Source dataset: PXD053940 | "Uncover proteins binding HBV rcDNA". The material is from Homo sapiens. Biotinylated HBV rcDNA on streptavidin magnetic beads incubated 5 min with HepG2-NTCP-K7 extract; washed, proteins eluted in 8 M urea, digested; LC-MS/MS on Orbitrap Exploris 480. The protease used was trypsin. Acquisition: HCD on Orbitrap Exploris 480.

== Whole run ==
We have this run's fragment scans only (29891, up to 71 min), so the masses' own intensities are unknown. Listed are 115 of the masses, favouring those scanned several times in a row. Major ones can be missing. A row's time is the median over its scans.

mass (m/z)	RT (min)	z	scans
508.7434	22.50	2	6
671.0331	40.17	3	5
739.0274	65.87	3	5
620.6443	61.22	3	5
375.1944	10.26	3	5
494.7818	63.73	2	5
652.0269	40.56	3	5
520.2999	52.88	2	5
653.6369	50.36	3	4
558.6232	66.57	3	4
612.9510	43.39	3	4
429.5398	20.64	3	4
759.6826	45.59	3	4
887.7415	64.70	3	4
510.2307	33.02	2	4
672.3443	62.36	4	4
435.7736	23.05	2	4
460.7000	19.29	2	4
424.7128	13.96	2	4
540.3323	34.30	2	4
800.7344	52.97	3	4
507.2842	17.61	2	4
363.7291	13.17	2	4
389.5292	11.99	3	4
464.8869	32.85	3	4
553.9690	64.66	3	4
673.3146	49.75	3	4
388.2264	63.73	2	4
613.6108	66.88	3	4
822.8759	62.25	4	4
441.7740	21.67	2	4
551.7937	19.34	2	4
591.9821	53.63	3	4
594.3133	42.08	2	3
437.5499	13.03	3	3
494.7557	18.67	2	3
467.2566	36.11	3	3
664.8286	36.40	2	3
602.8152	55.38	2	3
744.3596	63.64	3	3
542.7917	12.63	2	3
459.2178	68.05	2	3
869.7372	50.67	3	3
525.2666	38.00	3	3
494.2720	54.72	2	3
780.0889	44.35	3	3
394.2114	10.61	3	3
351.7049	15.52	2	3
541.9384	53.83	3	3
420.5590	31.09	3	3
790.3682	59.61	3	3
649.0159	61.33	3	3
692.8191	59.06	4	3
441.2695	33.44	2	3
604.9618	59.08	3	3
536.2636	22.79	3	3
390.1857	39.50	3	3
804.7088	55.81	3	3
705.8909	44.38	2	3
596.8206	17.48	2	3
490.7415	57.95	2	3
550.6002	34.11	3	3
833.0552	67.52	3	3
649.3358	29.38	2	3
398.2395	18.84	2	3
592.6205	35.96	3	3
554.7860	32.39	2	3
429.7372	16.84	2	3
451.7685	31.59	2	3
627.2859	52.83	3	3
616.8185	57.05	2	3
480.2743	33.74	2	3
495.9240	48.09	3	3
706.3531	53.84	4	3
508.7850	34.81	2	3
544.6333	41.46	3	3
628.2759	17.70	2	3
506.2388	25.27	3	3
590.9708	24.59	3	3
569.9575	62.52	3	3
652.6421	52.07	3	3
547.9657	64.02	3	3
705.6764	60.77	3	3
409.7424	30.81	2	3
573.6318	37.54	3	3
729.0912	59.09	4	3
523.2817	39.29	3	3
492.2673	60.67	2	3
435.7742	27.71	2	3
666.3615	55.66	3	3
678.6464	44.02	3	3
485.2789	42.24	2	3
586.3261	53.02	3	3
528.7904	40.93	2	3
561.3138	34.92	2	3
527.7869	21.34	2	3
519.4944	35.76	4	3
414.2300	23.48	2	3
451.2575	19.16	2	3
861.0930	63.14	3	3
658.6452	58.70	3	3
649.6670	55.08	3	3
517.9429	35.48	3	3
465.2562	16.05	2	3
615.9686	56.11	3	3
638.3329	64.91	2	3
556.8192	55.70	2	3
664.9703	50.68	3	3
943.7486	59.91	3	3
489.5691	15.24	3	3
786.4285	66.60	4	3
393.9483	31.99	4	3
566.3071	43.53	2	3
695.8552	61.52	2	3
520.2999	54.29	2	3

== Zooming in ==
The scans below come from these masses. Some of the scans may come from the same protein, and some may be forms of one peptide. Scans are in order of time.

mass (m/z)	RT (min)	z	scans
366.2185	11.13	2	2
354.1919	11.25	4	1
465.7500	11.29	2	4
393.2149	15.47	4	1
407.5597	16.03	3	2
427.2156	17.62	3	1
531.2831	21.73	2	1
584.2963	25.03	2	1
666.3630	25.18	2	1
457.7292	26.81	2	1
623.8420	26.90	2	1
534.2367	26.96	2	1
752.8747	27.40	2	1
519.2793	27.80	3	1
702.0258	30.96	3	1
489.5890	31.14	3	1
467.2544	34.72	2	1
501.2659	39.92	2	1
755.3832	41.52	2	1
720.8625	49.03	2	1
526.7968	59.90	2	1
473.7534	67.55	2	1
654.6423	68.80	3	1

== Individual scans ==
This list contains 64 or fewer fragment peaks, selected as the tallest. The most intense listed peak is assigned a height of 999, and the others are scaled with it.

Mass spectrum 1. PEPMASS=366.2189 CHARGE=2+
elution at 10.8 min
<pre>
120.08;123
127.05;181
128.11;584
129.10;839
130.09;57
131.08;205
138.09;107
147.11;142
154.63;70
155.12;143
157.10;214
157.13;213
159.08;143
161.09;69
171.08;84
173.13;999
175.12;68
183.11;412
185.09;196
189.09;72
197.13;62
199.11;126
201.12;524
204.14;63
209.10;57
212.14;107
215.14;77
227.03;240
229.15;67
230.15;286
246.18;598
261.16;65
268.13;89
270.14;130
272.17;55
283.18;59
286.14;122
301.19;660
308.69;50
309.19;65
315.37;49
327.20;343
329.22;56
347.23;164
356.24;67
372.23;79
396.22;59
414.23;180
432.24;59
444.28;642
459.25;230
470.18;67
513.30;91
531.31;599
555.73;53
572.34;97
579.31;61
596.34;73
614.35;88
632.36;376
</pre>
Explained peaks: 246.18 is y2 +KV | 347.23 is y3 +T | 444.28 is y4 +P | 531.31 is y5 +S | 632.36 is y6 +T | 201.12 is b2 +VT | 614.35 is b6 | 229.15 is y2-NH3 | 329.22 is y3-H2O | 513.30 is y5-H2O | 183.11 is b2-H2O | 270.14 is b3-H2O | 596.34 is b6-H2O | 173.13 is a2 | 157.10 is internal SP-CO | 161.09 is internal TS-CO | 171.08 is internal TS-H2O | 185.09 is internal SP | 189.09 is internal TS | 199.11 is internal PT | 212.14 is internal TK-H2O | 230.15 is internal TK | 268.13 is internal TSP-H2O | 286.14 is internal TSP | 309.19 is internal PTK-H2O | 327.20 is internal PTK | 414.23 is internal SPTK
Likeliest peptide: VTSPTKV (high)
Protein: Caldesmon (CALD1, Q05682)

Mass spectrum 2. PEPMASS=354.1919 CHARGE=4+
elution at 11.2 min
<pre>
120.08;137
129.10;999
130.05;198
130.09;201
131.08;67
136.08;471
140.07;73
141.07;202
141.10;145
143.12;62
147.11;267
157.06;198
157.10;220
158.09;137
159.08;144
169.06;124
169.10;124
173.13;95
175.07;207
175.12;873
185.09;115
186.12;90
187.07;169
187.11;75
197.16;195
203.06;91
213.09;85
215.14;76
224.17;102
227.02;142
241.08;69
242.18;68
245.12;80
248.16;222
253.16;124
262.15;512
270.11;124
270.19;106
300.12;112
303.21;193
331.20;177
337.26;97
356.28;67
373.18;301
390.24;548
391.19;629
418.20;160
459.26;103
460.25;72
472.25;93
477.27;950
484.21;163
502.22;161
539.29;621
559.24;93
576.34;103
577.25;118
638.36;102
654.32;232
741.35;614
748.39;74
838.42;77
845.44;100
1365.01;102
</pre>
Explained peaks: 175.12 is y1 +R | 303.21 is y2 +K | 390.24 is y3 +S | 477.27 is y4 +S | 576.34 is y5 +V | 748.39 is y7 +GD | 845.44 is y8 +P | 185.09 is b2 +PS | 300.12 is b3 +D | 158.09 is y1-NH3 | 459.26 is y4-H2O | 460.25 is y4-NH3 | 157.10 is a2 | 270.11 is internal PGD | 472.25 is internal SDLR
Likeliest peptide: PSDLRPGDVSSKR (high)
Protein: Caldesmon (CALD1, Q05682)

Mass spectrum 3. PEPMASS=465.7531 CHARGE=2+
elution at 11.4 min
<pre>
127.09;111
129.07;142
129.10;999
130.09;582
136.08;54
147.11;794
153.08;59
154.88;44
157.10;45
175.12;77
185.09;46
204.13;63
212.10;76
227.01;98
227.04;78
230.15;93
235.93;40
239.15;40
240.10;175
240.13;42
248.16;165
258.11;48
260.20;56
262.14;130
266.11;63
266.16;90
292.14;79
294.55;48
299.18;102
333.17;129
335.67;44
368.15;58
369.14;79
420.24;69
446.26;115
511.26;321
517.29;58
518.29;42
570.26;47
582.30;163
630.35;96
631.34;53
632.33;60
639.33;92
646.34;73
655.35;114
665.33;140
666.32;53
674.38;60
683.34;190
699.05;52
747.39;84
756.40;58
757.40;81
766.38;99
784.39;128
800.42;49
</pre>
Explained peaks: 147.11 is y1 +K | 248.16 is y2 +T | 420.24 is y4 +AT | 632.33 is y6 +PD | 299.18 is b2 +(carb)-VR | 511.26 is b4 +PD | 582.30 is b5 +A | 683.34 is b6 +T | 784.39 is b7 +T | 129.10 is y1-H2O | 130.09 is y1-NH3 | 230.15 is y2-H2O | 665.33 is b6-H2O | 666.32 is b6-NH3 | 333.17 is b6-H2O²⁺ | 766.38 is b7-H2O | 655.35 is a6 | 756.40 is a7
Likeliest peptide: (carb)-VRPDATTK (fairly high)
Protein: Nucleolar transcription factor 1 (UBTF, P17480)

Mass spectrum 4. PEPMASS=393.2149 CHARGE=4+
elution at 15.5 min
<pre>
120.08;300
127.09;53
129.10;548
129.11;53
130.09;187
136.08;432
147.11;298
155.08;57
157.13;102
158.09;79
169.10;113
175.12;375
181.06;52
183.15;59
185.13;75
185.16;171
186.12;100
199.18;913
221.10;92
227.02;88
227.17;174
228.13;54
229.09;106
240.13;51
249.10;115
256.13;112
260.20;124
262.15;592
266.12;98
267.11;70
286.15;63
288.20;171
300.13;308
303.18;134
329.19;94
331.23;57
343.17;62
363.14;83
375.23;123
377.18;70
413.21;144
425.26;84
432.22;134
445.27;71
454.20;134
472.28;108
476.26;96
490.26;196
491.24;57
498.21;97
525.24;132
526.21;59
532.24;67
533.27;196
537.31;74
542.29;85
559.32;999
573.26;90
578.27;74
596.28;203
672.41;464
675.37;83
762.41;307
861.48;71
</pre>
Explained peaks: 175.12 is y1 +R | 262.15 is y2 +S | 377.18 is y3 +D | 490.26 is y4 +I | 675.37 is y5 +K(cam) | 762.41 is y6 +S | 861.48 is y7 +V | 454.20 is b4 | 525.24 is b5 +A | 596.28 is b6 +A | 158.09 is y1-NH3 | 329.19 is y5-H2O²⁺ | 578.27 is b6-H2O | 129.11 is Imm-R
Likeliest peptide: STHQAAIVSK(cam)IDSR (fairly high)
Protein: Caldesmon (CALD1, Q05682)

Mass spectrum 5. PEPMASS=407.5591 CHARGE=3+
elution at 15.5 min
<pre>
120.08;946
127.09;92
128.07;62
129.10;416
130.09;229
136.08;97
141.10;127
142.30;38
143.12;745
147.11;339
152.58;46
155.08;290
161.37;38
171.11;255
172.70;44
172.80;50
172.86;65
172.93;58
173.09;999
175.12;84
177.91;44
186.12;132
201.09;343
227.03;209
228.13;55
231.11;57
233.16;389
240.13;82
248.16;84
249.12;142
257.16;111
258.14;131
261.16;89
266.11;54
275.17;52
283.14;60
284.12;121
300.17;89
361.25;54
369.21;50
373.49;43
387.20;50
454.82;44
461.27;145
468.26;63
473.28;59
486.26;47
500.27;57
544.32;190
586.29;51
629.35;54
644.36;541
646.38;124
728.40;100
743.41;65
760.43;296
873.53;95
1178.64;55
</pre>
Explained peaks: 147.11 is y1 +K | 275.17 is y2 +Q | 461.27 is y4 +SV | 646.38 is y5 +K(cam) | 760.43 is y6 +N | 873.53 is y7 +L | 201.09 is b2 +AE | 129.10 is y1-H2O | 130.09 is y1-NH3 | 257.16 is y2-H2O | 258.14 is y2-NH3 | 629.35 is y5-NH3 | 743.41 is y6-NH3 | 173.09 is a2 | 228.13 is internal LN | 233.16 is internal FL-CO | 261.16 is internal FL | 300.17 is internal NK(cam) | 387.20 is internal NK(cam)S | 486.26 is internal NK(cam)SV | 120.08 is Imm-F
Likeliest peptide: AEFLNK(cam)SVQK (fairly high)
Protein: Caldesmon (CALD1, Q05682)

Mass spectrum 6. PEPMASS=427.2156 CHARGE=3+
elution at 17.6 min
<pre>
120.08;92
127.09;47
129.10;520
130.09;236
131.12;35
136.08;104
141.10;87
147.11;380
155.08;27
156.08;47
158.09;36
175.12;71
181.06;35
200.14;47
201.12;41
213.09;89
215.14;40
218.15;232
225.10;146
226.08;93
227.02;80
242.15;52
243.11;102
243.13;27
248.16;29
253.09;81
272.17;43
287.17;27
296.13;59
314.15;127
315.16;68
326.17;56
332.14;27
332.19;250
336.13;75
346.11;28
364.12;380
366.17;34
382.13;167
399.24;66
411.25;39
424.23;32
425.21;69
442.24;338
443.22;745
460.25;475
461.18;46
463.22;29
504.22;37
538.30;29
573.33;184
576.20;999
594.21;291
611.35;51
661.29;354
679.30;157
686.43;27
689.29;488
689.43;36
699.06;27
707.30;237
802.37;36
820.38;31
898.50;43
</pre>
Explained peaks: 147.11 is y1 +K | 218.15 is y2 +A | 332.19 is y3 +N | 460.25 is y4 +Q | 573.33 is y5 +I | 287.17 is y5²⁺ | 898.50 is y8 +PDL | 382.13 is b3 +EDH | 594.21 is b5 +PD | 707.30 is b6 +L | 820.38 is b7 +I | 129.10 is y1-H2O | 130.09 is y1-NH3 | 200.14 is y2-H2O | 201.12 is y2-NH3 | 315.16 is y3-NH3 | 442.24 is y4-H2O | 443.22 is y4-NH3 | 364.12 is b3-H2O | 461.18 is b4-H2O | 576.20 is b5-H2O | 689.29 is b6-H2O | 802.37 is b7-H2O | 679.30 is a6 | 213.09 is internal PD | 225.10 is internal DH-CO | 242.15 is internal IQ | 243.11 is internal QN | 253.09 is internal DH | 314.15 is internal QNA | 326.17 is internal PDL
Likeliest peptide: EDHPDLIQNAK (high)
Protein: Nucleolar transcription factor 1 (UBTF, P17480)

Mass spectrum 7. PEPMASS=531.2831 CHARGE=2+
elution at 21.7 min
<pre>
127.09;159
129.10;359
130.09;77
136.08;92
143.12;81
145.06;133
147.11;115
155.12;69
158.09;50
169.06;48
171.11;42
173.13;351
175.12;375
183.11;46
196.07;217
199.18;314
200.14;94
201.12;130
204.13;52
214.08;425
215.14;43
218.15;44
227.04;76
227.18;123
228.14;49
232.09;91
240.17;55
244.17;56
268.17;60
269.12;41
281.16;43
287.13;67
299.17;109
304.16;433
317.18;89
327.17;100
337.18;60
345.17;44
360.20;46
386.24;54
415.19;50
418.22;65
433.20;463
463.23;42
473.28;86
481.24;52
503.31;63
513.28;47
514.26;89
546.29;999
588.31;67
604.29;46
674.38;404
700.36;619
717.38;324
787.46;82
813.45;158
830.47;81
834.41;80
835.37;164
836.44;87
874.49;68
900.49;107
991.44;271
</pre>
Explained peaks: 175.12 is y1 +R | 304.16 is y2 +E | 433.20 is y3 +E | 546.29 is y4 +I | 717.38 is y5 +K(carb) | 830.47 is y6 +L | 145.06 is b2 +GS | 232.09 is b3 +S | 345.17 is b4 +L | 158.09 is y1-NH3 | 287.13 is y2-NH3 | 415.19 is y3-H2O | 700.36 is y5-NH3 | 813.45 is y6-NH3 | 214.08 is b3-H2O | 327.17 is b4-H2O | 317.18 is a4 | 173.13 is internal SL-CO | 183.11 is internal SL-H2O | 201.12 is internal SL
Likeliest peptide: GSSLK(carb)IEER (fairly high)
Protein: Caldesmon (CALD1, Q05682)

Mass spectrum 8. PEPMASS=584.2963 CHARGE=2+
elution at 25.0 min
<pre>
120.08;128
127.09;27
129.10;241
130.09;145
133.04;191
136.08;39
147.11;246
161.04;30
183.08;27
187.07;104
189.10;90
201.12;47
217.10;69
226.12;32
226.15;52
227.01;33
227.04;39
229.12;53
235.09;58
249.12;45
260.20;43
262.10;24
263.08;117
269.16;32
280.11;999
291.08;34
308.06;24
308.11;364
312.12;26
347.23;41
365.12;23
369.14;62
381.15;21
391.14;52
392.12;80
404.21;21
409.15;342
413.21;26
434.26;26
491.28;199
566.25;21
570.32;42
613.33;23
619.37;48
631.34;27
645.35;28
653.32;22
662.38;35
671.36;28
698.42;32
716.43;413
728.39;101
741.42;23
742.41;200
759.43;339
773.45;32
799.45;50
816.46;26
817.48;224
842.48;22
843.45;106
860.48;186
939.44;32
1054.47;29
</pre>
Explained peaks: 147.11 is y1 +K | 260.20 is y2 +L | 347.23 is y3 +S | 434.26 is y4 +S | 491.28 is y5 +G | 662.38 is y6 +K(carb) | 759.43 is y7 +P | 860.48 is y8 +T | 308.11 is b2 +C(cam)F | 409.15 is b3 +T | 129.10 is y1-H2O | 130.09 is y1-NH3 | 645.35 is y6-NH3 | 741.42 is y7-H2O | 742.41 is y7-NH3 | 842.48 is y8-H2O | 843.45 is y8-NH3 | 391.14 is b3-H2O | 133.04 is a1 | 280.11 is a2 | 381.15 is a3 | 201.12 is internal SL | 249.12 is internal FT | 269.16 is internal PK(carb) | 413.21 is internal PK(carb)GS | 613.33 is internal PK(carb)GSSL | 120.08 is Imm-F
Likeliest peptide: C(cam)FTPK(carb)GSSLK (fairly high)
Protein: Caldesmon (CALD1, Q05682)

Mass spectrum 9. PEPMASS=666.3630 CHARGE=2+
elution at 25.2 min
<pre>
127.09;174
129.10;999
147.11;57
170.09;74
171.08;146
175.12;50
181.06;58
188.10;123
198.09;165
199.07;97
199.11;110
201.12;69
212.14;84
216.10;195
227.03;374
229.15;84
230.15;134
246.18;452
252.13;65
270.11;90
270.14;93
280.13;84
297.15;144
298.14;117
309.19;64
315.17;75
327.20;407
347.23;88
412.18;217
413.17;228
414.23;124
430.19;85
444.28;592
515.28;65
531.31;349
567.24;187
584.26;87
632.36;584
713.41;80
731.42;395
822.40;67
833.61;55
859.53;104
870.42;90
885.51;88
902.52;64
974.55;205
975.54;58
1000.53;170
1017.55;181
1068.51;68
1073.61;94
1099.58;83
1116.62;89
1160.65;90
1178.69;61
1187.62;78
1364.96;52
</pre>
Against scan 1, this peptide measures about 600.29 Da heavier. The peaks in common include scan 1's y2, y3, y4, y5 and y6.
Explained peaks: 246.18 is y2 +KV | 347.23 is y3 +T | 444.28 is y4 +P | 531.31 is y5 +S | 632.36 is y6 +T | 731.42 is y7 +V | 902.52 is y8 +K(carb) | 1017.55 is y9 +D | 1116.62 is y10 +V | 216.10 is b2 +QS | 315.17 is b3 +V | 430.19 is b4 +D | 229.15 is y2-NH3 | 885.51 is y8-NH3 | 1000.53 is y9-NH3 | 198.09 is b2-H2O | 199.07 is b2-NH3 | 297.15 is b3-H2O | 298.14 is b3-NH3 | 412.18 is b4-H2O | 413.17 is b4-NH3 | 584.26 is b5-NH3 | 188.10 is a2 | 199.11 is internal PT | 201.12 is internal VT | 212.14 is internal TK-H2O | 230.15 is internal TK | 309.19 is internal PTK-H2O | 327.20 is internal PTK | 414.23 is internal SPTK
Likeliest peptide: QSVDK(carb)VTSPTKV (fairly high)
Protein: Caldesmon (CALD1, Q05682)

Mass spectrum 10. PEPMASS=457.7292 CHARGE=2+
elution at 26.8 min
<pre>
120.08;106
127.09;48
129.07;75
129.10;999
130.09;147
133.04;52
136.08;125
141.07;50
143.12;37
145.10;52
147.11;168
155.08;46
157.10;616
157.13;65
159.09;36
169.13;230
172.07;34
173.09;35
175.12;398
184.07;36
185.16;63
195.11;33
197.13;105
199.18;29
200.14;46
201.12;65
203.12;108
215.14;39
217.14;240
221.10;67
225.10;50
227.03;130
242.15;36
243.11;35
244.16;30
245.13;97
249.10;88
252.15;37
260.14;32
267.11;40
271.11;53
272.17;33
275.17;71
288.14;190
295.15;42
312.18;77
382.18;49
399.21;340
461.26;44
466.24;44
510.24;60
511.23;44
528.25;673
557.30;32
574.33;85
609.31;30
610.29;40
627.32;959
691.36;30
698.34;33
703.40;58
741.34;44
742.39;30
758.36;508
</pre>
Explained peaks: 175.12 is y1 +R | 312.18 is y2 +H | 399.21 is y3 +S | 528.25 is y4 +E | 627.32 is y5 +V | 758.36 is y6 +M | 157.10 is b1 +(carb)-L | 288.14 is b2 +M | 295.15 is y2-NH3 | 382.18 is y3-NH3 | 510.24 is y4-H2O | 511.23 is y4-NH3 | 609.31 is y5-H2O | 610.29 is y5-NH3 | 741.34 is y6-NH3 | 129.10 is a1 | 260.14 is a2 | 225.10 is internal SH
Likeliest peptide: (carb)-LMVESHR (fairly high)
Protein: Galactokinase (GALK1, P51570)

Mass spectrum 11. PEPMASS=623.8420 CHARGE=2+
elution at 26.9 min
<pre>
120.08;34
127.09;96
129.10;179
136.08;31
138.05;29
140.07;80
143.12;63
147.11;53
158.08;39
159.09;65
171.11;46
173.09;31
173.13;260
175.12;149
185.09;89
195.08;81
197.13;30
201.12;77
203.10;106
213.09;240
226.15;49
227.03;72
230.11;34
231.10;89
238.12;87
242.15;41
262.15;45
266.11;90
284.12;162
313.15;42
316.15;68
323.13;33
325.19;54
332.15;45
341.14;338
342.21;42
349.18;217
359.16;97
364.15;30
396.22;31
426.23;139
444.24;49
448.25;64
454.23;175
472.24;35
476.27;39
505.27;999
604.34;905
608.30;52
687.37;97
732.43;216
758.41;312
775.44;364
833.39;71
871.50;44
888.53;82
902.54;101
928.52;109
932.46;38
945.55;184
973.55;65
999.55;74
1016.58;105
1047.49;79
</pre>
Explained peaks: 175.12 is y1 +R | 262.15 is y2 +S | 349.18 is y3 +S | 448.25 is y4 +V | 505.27 is y5 +G | 604.34 is y6 +V | 775.44 is y7 +K(carb) | 888.53 is y8 +L | 945.55 is y9 +G | 1016.58 is y10 +A | 231.10 is b2 +ET | 359.16 is b4 +AG | 472.24 is b5 +L | 332.15 is y3-NH3 | 758.41 is y7-NH3 | 871.50 is y8-NH3 | 928.52 is y9-NH3 | 999.55 is y10-NH3 | 213.09 is b2-H2O | 284.12 is b3-H2O | 341.14 is b4-H2O | 454.23 is b5-H2O | 203.10 is a2 | 444.24 is a5 | 143.12 is internal GL-CO | 171.11 is internal GL | 173.09 is internal TA | 230.11 is internal TAG | 242.15 is internal AGL | 342.21 is internal GLK(carb)
Likeliest peptide: ETAGLK(carb)VGVSSR (fairly high)
Protein: Caldesmon (CALD1, Q05682)

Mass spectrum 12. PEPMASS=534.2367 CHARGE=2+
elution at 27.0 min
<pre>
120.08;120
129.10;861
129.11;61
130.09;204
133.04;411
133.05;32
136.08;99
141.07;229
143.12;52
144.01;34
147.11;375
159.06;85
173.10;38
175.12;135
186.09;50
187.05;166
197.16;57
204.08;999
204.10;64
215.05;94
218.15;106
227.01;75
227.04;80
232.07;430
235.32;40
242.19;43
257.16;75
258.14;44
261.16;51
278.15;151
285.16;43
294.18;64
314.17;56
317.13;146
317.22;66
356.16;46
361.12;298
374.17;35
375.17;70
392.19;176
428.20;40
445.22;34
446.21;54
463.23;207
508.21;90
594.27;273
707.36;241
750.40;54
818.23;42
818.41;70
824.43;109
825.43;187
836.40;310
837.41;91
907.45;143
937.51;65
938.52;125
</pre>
Explained peaks: 147.11 is y1 +K | 278.15 is y2 +M | 392.19 is y3 +N | 463.23 is y4 +A | 594.27 is y5 +M | 707.36 is y6 +L | 836.40 is y7 +E | 232.07 is b2 +C(cam)A | 361.12 is b3 +E | 129.10 is y1-H2O | 130.09 is y1-NH3 | 375.17 is y3-NH3 | 446.21 is y4-NH3 | 445.22 is y8-H2O²⁺ | 133.04 is a1 | 204.08 is a2 | 186.09 is internal AN | 314.17 is internal AEL | 317.13 is internal MAN | 356.16 is internal ELM-H2O | 374.17 is internal ELM
Likeliest peptide: C(cam)AELMANMK (high)
Protein: Nucleolar transcription factor 1 (UBTF, P17480)

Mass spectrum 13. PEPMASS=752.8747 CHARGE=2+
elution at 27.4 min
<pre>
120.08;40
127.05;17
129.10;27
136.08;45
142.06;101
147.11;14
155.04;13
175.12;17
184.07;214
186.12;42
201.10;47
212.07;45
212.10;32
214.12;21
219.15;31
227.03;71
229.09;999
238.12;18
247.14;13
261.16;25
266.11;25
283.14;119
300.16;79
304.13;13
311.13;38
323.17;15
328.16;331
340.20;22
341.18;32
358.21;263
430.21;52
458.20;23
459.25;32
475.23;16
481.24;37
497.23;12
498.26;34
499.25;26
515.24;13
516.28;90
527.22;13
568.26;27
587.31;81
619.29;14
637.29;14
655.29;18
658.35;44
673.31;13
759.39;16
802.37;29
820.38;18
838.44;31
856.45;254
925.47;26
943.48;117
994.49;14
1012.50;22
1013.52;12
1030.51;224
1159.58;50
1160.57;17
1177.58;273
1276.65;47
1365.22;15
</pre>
Explained peaks: 147.11 is y1 +K | 261.16 is y2 +N | 358.21 is y3 +P | 459.25 is y4 +T | 516.28 is y5 +G | 587.31 is y6 +A | 658.35 is y7 +A | 759.39 is y8 +T | 856.45 is y9 +P | 943.48 is y10 +S | 1030.51 is y11 +S | 1177.58 is y12 +F | 1276.65 is y13 +V | 229.09 is b2 +(cam)-GN | 328.16 is b3 +V | 475.23 is b4 +F | 129.10 is y1-H2O | 340.20 is y3-H2O | 341.18 is y3-NH3 | 498.26 is y5-H2O | 499.25 is y5-NH3 | 838.44 is y9-H2O | 925.47 is y10-H2O | 1012.50 is y11-H2O | 1159.58 is y12-H2O | 1160.57 is y12-NH3 | 212.07 is b2-NH3 | 311.13 is b3-NH3 | 458.20 is b4-NH3 | 201.10 is a2 | 300.16 is a3 | 186.12 is internal NV-CO | 212.10 is internal PN | 214.12 is internal NV | 219.15 is internal VF-CO | 247.14 is internal VF | 120.08 is Imm-F
Likeliest peptide: (cam)-GNVFSSPTAAGTPNK (low)
Protein: Caldesmon (CALD1, Q05682), if the peptide is right

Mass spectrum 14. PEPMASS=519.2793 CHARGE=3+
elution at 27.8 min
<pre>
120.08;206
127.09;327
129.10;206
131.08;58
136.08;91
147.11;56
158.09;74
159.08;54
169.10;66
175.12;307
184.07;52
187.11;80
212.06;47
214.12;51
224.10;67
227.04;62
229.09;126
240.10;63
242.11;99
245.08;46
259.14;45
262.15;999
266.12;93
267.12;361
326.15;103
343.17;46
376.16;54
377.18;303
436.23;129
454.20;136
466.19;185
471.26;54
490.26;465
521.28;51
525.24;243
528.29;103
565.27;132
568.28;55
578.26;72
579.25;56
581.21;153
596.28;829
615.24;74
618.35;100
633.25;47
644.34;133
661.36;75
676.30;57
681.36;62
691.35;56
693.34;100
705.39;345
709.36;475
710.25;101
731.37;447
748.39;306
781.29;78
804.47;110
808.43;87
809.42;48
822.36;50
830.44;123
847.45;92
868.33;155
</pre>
Compared with scan 4, this peptide measures about 14.01 Da lighter. Recurring here: that scan's b4, b5, b6, y1, y2, y3 and y4. Shifted by that mass: scan 4's y5 to 661.36, y6 to 748.39, y7 to 847.45.
Explained peaks: 175.12 is y1 +R | 262.15 is y2 +S | 377.18 is y3 +D | 490.26 is y4 +I | 661.36 is y5 +K(carb) | 748.39 is y6 +S | 847.45 is y7 +V | 326.15 is b3 +STH | 454.20 is b4 +Q | 525.24 is b5 +A | 596.28 is b6 +A | 709.36 is b7 +I | 808.43 is b8 +V | 691.35 is b13²⁺ | 158.09 is y1-NH3 | 644.34 is y5-NH3 | 731.37 is y6-NH3 | 830.44 is y7-NH3 | 578.26 is b6-H2O | 579.25 is b6-NH3 | 681.36 is a7 | 169.10 is internal VS-H2O | 187.11 is internal VS | 259.14 is internal SK(carb) | 266.12 is internal HQ
Likeliest peptide: STHQAAIVSK(carb)IDSR (fairly high)
Protein: Caldesmon (CALD1, Q05682)

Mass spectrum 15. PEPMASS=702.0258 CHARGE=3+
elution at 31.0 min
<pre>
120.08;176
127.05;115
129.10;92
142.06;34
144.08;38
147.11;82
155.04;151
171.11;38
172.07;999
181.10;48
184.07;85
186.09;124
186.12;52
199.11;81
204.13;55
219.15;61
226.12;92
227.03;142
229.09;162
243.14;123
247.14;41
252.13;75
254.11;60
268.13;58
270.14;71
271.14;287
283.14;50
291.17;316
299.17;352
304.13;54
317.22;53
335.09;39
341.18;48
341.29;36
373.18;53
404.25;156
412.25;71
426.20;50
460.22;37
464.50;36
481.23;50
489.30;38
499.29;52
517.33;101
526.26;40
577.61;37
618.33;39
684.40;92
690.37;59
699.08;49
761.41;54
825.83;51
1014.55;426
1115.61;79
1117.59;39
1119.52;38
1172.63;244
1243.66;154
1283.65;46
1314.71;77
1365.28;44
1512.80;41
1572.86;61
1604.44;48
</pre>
Explained peaks: 147.11 is y1 +K | 317.22 is y3 +GL | 489.30 is y5 +TA | 618.33 is y6 +E | 1014.55 is y9 +PNK(cam) | 1115.61 is y10 +T | 1172.63 is y11 +G | 1243.66 is y12 +A | 1314.71 is y13 +A | 1512.80 is y15 +PT | 172.07 is b2 +GN | 271.14 is b3 +V | 129.10 is y1-H2O | 155.04 is b2-NH3 | 254.11 is b3-NH3 | 144.08 is a2 | 243.14 is a3 | 171.11 is internal GL | 181.10 is internal PT-H2O | 199.11 is internal PT | 219.15 is internal VF-CO | 247.14 is internal VF | 252.13 is internal PTA-H2O | 270.14 is internal PTA | 341.18 is internal PTAA | 120.08 is Imm-F
Likeliest peptide: GNVFSSPTAAGTPNK(cam)ETAGLK (medium)
Protein: Caldesmon (CALD1, Q05682), if the peptide is right

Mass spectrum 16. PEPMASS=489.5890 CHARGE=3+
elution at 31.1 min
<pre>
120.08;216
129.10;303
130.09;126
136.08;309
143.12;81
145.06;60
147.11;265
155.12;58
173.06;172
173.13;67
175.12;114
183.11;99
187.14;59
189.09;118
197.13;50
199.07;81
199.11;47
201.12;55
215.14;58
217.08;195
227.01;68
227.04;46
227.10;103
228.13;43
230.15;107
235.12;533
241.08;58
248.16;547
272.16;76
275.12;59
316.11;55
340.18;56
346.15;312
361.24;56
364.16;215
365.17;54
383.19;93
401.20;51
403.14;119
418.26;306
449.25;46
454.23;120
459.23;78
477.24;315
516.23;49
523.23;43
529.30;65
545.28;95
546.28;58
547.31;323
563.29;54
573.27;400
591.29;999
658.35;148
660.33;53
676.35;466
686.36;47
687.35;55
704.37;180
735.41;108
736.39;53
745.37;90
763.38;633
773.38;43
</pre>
Explained peaks: 147.11 is y1 +K | 248.16 is y2 +T | 361.24 is y3 +I | 418.26 is y4 +G | 547.31 is y5 +E | 676.35 is y6 +E | 763.38 is y7 +S | 235.12 is b2 +HP | 364.16 is b3 +E | 477.24 is b4 +L | 591.29 is b5 +N | 704.37 is b6 +I | 129.10 is y1-H2O | 130.09 is y1-NH3 | 230.15 is y2-H2O | 201.12 is y4-NH3²⁺ | 529.30 is y5-H2O | 745.37 is y7-H2O | 346.15 is b3-H2O | 459.23 is b4-H2O | 573.27 is b5-H2O | 686.36 is b6-H2O | 449.25 is a4 | 563.29 is a5 | 187.14 is internal IT-CO | 189.09 is internal SE-CO | 197.13 is internal IT-H2O | 199.07 is internal SE-H2O | 199.11 is internal PE-CO | 215.14 is internal IT | 217.08 is internal SE | 227.10 is internal PE | 228.13 is internal LN | 272.16 is internal GIT | 316.11 is internal EEG | 340.18 is internal PEL | 401.20 is internal EGIT | 403.14 is internal SEEG | 454.23 is internal PELN
Likeliest peptide: HPELNISEEGITK (high)
Protein: Nucleolar transcription factor 1 (UBTF, P17480)

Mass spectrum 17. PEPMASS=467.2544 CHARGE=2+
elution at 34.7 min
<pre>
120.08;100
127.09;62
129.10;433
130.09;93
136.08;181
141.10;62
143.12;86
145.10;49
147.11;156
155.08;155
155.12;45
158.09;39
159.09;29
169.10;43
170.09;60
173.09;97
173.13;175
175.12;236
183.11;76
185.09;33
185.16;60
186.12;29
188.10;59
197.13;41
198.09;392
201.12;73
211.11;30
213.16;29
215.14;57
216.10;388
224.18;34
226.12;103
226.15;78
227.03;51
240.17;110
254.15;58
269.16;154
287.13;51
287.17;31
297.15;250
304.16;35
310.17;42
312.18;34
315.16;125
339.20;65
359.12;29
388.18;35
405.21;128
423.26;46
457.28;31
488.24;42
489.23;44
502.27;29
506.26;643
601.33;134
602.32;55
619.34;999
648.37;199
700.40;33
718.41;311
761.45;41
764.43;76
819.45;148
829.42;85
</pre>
Explained peaks: 175.12 is y1 +R | 304.16 is y2 +E | 405.21 is y3 +T | 506.26 is y4 +T | 619.34 is y5 +L | 310.17 is y5²⁺ | 718.41 is y6 +V | 819.45 is y7 +T | 216.10 is b2 +(carb)-AT | 315.16 is b3 +V | 158.09 is y1-NH3 | 287.13 is y2-NH3 | 388.18 is y3-NH3 | 488.24 is y4-H2O | 489.23 is y4-NH3 | 601.33 is y5-H2O | 700.40 is y6-H2O | 198.09 is b2-H2O | 297.15 is b3-H2O | 188.10 is a2 | 287.17 is a3 | 173.13 is internal TV-CO | 183.11 is internal TV-H2O | 185.16 is internal VL-CO | 197.13 is internal LT-H2O | 201.12 is internal TV | 213.16 is internal VL | 215.14 is internal LT
Likeliest peptide: (carb)-ATVLTTER (fairly high)
Protein: Pre-mRNA-processing factor 19 (PRPF19, Q9UMS4)

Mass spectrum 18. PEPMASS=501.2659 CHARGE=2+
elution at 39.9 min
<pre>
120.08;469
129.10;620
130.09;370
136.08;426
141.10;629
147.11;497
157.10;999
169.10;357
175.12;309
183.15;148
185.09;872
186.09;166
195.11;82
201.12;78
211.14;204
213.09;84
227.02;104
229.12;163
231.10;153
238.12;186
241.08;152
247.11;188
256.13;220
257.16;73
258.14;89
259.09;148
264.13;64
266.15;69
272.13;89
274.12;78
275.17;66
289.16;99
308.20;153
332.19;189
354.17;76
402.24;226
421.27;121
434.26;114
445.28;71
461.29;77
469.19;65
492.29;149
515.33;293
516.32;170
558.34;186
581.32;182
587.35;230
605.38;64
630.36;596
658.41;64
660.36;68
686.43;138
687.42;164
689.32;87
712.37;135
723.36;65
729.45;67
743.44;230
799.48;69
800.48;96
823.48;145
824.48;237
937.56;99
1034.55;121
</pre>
Explained peaks: 175.12 is y1 +R | 289.16 is y2 +N | 402.24 is y3 +L | 515.33 is y4 +L | 630.36 is y5 +D | 743.44 is y6 +I | 259.09 is b2 +EE | 272.13 is y2-NH3 | 241.08 is b2-H2O | 354.17 is b3-H2O | 469.19 is b4-H2O | 231.10 is a2
Likeliest peptide: EEIDLLNR (high)
Protein: PRKC apoptosis WT1 regulator protein (PAWR, Q96IZ0)

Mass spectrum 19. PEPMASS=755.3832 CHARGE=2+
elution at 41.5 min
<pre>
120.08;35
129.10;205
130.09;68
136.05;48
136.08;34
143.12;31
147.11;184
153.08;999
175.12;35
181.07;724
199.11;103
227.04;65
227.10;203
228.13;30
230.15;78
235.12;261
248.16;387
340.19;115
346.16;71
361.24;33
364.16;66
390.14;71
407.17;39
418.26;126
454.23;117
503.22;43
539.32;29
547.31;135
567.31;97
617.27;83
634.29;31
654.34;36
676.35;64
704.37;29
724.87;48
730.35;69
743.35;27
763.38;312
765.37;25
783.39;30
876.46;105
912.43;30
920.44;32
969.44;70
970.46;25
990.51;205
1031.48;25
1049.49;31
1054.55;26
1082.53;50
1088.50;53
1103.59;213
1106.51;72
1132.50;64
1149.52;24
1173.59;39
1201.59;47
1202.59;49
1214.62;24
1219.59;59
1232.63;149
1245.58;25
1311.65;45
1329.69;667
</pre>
Against scan 16, this peptide measures about 43.01 Da heavier. Recurring here: scan 16's y1, y2, y3, y4, y5, y6 and y7. Moved by the same mass: that scan's b3 to 407.17, b5 to 634.29.
Explained peaks: 147.11 is y1 +K | 248.16 is y2 +T | 361.24 is y3 +I | 418.26 is y4 +G | 547.31 is y5 +E | 676.35 is y6 +E | 763.38 is y7 +S | 876.46 is y8 +I | 990.51 is y9 +N | 1103.59 is y10 +L | 1232.63 is y11 +E | 1329.69 is y12 +P | 181.07 is b1 +(carb)-H | 407.17 is b3 +PE | 634.29 is b5 +LN | 1149.52 is b10 | 129.10 is y1-H2O | 130.09 is y1-NH3 | 230.15 is y2-H2O | 1214.62 is y11-H2O | 617.27 is b5-NH3 | 730.35 is b6-NH3 | 1132.50 is b10-NH3 | 1245.58 is b11-NH3 | 153.08 is a1 | 199.11 is internal PE-CO | 227.10 is internal PE | 228.13 is internal LN | 340.19 is internal PEL | 454.23 is internal PELN | 567.31 is internal PELNI | 654.34 is internal PELNIS
Likeliest peptide: (carb)-HPELNISEEGITK (fairly high)
Protein: Nucleolar transcription factor 1 (UBTF, P17480)

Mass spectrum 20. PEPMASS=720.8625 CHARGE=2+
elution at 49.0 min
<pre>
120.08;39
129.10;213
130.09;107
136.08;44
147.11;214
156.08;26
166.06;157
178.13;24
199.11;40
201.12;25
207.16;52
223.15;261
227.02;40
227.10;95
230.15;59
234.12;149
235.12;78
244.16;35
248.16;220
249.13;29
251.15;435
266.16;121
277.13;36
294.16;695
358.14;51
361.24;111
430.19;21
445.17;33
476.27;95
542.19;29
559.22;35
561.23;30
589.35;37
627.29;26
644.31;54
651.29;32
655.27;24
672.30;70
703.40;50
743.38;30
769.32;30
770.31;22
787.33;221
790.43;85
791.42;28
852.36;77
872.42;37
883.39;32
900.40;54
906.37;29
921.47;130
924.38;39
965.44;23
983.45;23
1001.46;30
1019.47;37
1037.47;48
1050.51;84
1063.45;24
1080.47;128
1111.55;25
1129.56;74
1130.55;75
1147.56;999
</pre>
Explained peaks: 147.11 is y1 +K | 248.16 is y2 +T | 361.24 is y3 +L | 476.27 is y4 +D | 589.35 is y5 +L | 703.40 is y6 +N | 790.43 is y7 +S | 921.47 is y8 +M | 1050.51 is y9 +E | 1147.56 is y10 +P | 294.16 is b2 +(carb)-LH | 651.29 is b5 +PEM | 852.36 is b7 +SN | 965.44 is b8 +L | 1080.47 is b9 +D | 130.09 is y1-NH3 | 230.15 is y2-H2O | 1129.56 is y10-H2O | 1063.45 is b9-NH3 | 129.10 is a1 | 266.16 is a2 | 199.11 is internal PE-CO | 227.10 is internal PE | 235.12 is internal HP | 358.14 is internal PEM | 430.19 is internal SNLD | 445.17 is internal PEMS | 559.22 is internal PEMSN | 672.30 is internal PEMSNL
Likeliest peptide: (carb)-LHPEMSNLDLTK (fairly high)
Protein: Nucleolar transcription factor 1 (UBTF, P17480)

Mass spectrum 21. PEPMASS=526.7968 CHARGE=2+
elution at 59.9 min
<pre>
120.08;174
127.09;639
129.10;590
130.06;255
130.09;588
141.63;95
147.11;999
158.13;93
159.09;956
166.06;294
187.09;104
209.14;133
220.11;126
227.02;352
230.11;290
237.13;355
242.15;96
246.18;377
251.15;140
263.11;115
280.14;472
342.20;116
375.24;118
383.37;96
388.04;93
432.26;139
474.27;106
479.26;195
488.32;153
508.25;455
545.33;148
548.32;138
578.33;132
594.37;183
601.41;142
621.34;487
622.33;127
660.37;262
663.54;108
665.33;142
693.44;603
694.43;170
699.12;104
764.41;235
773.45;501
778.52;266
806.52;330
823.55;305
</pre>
Explained peaks: 147.11 is y1 +K | 246.18 is y2 +V | 432.26 is y3 +W | 545.33 is y4 +L | 660.37 is y5 +D | 773.45 is y6 +L | 280.14 is b2 +(carb)-VH | 508.25 is b4 +LD | 621.34 is b5 +L | 129.10 is y1-H2O | 130.09 is y1-NH3 | 251.15 is internal HL | 342.20 is internal LDL | 479.26 is internal HLDL | 159.09 is Imm-W
Likeliest peptide: (carb)-VHLDLWVK (fairly high)
Protein: Nucleolar transcription factor 1 (UBTF, P17480)

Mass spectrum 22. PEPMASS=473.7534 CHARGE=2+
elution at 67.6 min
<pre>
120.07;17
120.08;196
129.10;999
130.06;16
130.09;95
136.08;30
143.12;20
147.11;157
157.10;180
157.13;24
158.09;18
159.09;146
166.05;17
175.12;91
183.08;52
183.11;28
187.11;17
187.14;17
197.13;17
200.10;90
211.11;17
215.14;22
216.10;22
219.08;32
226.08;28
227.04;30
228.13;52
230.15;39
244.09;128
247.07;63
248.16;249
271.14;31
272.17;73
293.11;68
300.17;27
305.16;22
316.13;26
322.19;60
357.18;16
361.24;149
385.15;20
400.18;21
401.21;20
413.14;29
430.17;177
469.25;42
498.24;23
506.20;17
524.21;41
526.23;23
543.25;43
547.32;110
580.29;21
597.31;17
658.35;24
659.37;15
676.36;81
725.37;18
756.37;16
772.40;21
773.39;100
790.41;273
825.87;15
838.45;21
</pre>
Explained peaks: 147.11 is y1 +K | 248.16 is y2 +T | 361.24 is y3 +L | 547.32 is y4 +W | 676.36 is y5 +E | 790.41 is y6 +N | 157.10 is b1 +(carb)-I | 271.14 is b2 +N | 400.18 is b3 +E | 130.09 is y1-NH3 | 230.15 is y2-H2O | 658.35 is y5-H2O | 772.40 is y6-H2O | 773.39 is y6-NH3 | 129.10 is a1 | 187.14 is internal LT-CO | 197.13 is internal LT-H2O | 215.14 is internal LT | 216.10 is internal NE-CO | 226.08 is internal NE-H2O | 244.09 is internal NE | 272.17 is internal WL-CO | 300.17 is internal WL | 316.13 is internal EW | 401.21 is internal WLT | 430.17 is internal NEW | 543.25 is internal NEWL | 159.09 is Imm-W
Likeliest peptide: (carb)-INEWLTK (fairly high)
Protein: Caldesmon (CALD1, Q05682)

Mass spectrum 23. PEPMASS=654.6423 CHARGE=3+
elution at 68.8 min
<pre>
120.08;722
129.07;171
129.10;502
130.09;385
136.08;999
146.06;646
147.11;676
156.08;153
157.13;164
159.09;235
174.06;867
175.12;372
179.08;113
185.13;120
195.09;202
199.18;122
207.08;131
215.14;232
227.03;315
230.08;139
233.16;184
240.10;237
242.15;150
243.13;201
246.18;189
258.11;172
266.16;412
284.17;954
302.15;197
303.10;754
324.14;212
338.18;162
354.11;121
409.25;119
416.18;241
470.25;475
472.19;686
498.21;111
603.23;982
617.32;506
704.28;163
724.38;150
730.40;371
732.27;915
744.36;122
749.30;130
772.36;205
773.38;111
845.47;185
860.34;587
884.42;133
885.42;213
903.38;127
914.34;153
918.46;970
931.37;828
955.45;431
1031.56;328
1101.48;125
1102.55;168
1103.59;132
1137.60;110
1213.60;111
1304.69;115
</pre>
Explained peaks: 147.11 is y1 +K | 284.17 is y2 +H | 470.25 is y3 +W | 617.32 is y4 +F | 730.40 is y5 +L | 918.46 is y7 +GM | 884.42 is y14²⁺ | 195.09 is b2 +HG | 472.19 is b4 +YN | 603.23 is b5 +M | 732.27 is b6 +E | 860.34 is b7 +Q | 931.37 is b8 +A | 1101.48 is b10 +LG | 129.10 is y1-H2O | 130.09 is y1-NH3 | 266.16 is y2-H2O | 914.34 is b8-NH3 | 704.28 is a6 | 903.38 is a8 | 157.13 is internal AL-CO | 185.13 is internal AL | 240.10 is internal EQ-H2O | 242.15 is internal ALG | 258.11 is internal EQ | 302.15 is internal LGM | 324.14 is internal WH | 120.08 is Imm-F | 136.08 is Imm-Y | 159.09 is Imm-W
Likeliest peptide: HGYNMEQALGMLFWHK (high)
Protein: REST corepressor 1 (RCOR1, Q9UKL0)

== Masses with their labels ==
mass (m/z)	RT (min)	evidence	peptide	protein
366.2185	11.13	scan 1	VTSPTKV	CALD1
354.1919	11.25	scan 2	PSDLRPGDVSSKR	CALD1
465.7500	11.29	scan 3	(carb)-VRPDATTK	UBTF
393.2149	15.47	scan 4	STHQAAIVSK(cam)IDSR	CALD1
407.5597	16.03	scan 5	AEFLNK(cam)SVQK	CALD1
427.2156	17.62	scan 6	EDHPDLIQNAK	UBTF
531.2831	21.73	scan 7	GSSLK(carb)IEER	CALD1
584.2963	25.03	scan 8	C(cam)FTPK(carb)GSSLK	CALD1
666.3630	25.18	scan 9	QSVDK(carb)VTSPTKV	CALD1
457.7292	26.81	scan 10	(carb)-LMVESHR	GALK1
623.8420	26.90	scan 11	ETAGLK(carb)VGVSSR	CALD1
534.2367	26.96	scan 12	C(cam)AELMANMK	UBTF
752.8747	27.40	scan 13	(cam)-GNVFSSPTAAGTPNK (uncertain)	CALD1, if the peptide is right
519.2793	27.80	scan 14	STHQAAIVSK(carb)IDSR	CALD1
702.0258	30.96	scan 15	GNVFSSPTAAGTPNK(cam)ETAGLK (uncertain)	CALD1, if the peptide is right
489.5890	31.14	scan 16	HPELNISEEGITK	UBTF
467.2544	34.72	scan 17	(carb)-ATVLTTER	PRPF19
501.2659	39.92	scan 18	EEIDLLNR	PAWR
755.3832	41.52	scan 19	(carb)-HPELNISEEGITK	UBTF
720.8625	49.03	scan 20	(carb)-LHPEMSNLDLTK	UBTF
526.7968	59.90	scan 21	(carb)-VHLDLWVK	UBTF
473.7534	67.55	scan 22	(carb)-INEWLTK	CALD1
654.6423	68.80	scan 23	HGYNMEQALGMLFWHK	RCOR1

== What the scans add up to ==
- Scans 1, 2, 4, 5, 7, 8, 9, 11, 14 and 22: 9 peptides of Caldesmon (CALD1, Q05682). These scans cover residues 636-659, 665-678, 734-752, 764-776 and 782-793 of its 793 residues. Scans 13 and 15 may belong here too.
- Scans 3, 6, 12, 16, 19, 20 and 21: 6 peptides of Nucleolar transcription factor 1 (UBTF, P17480). These scans cover residues 133-144, 181-191, 217-224, 267-279, 309-317 and 628-635 of its 764 residues.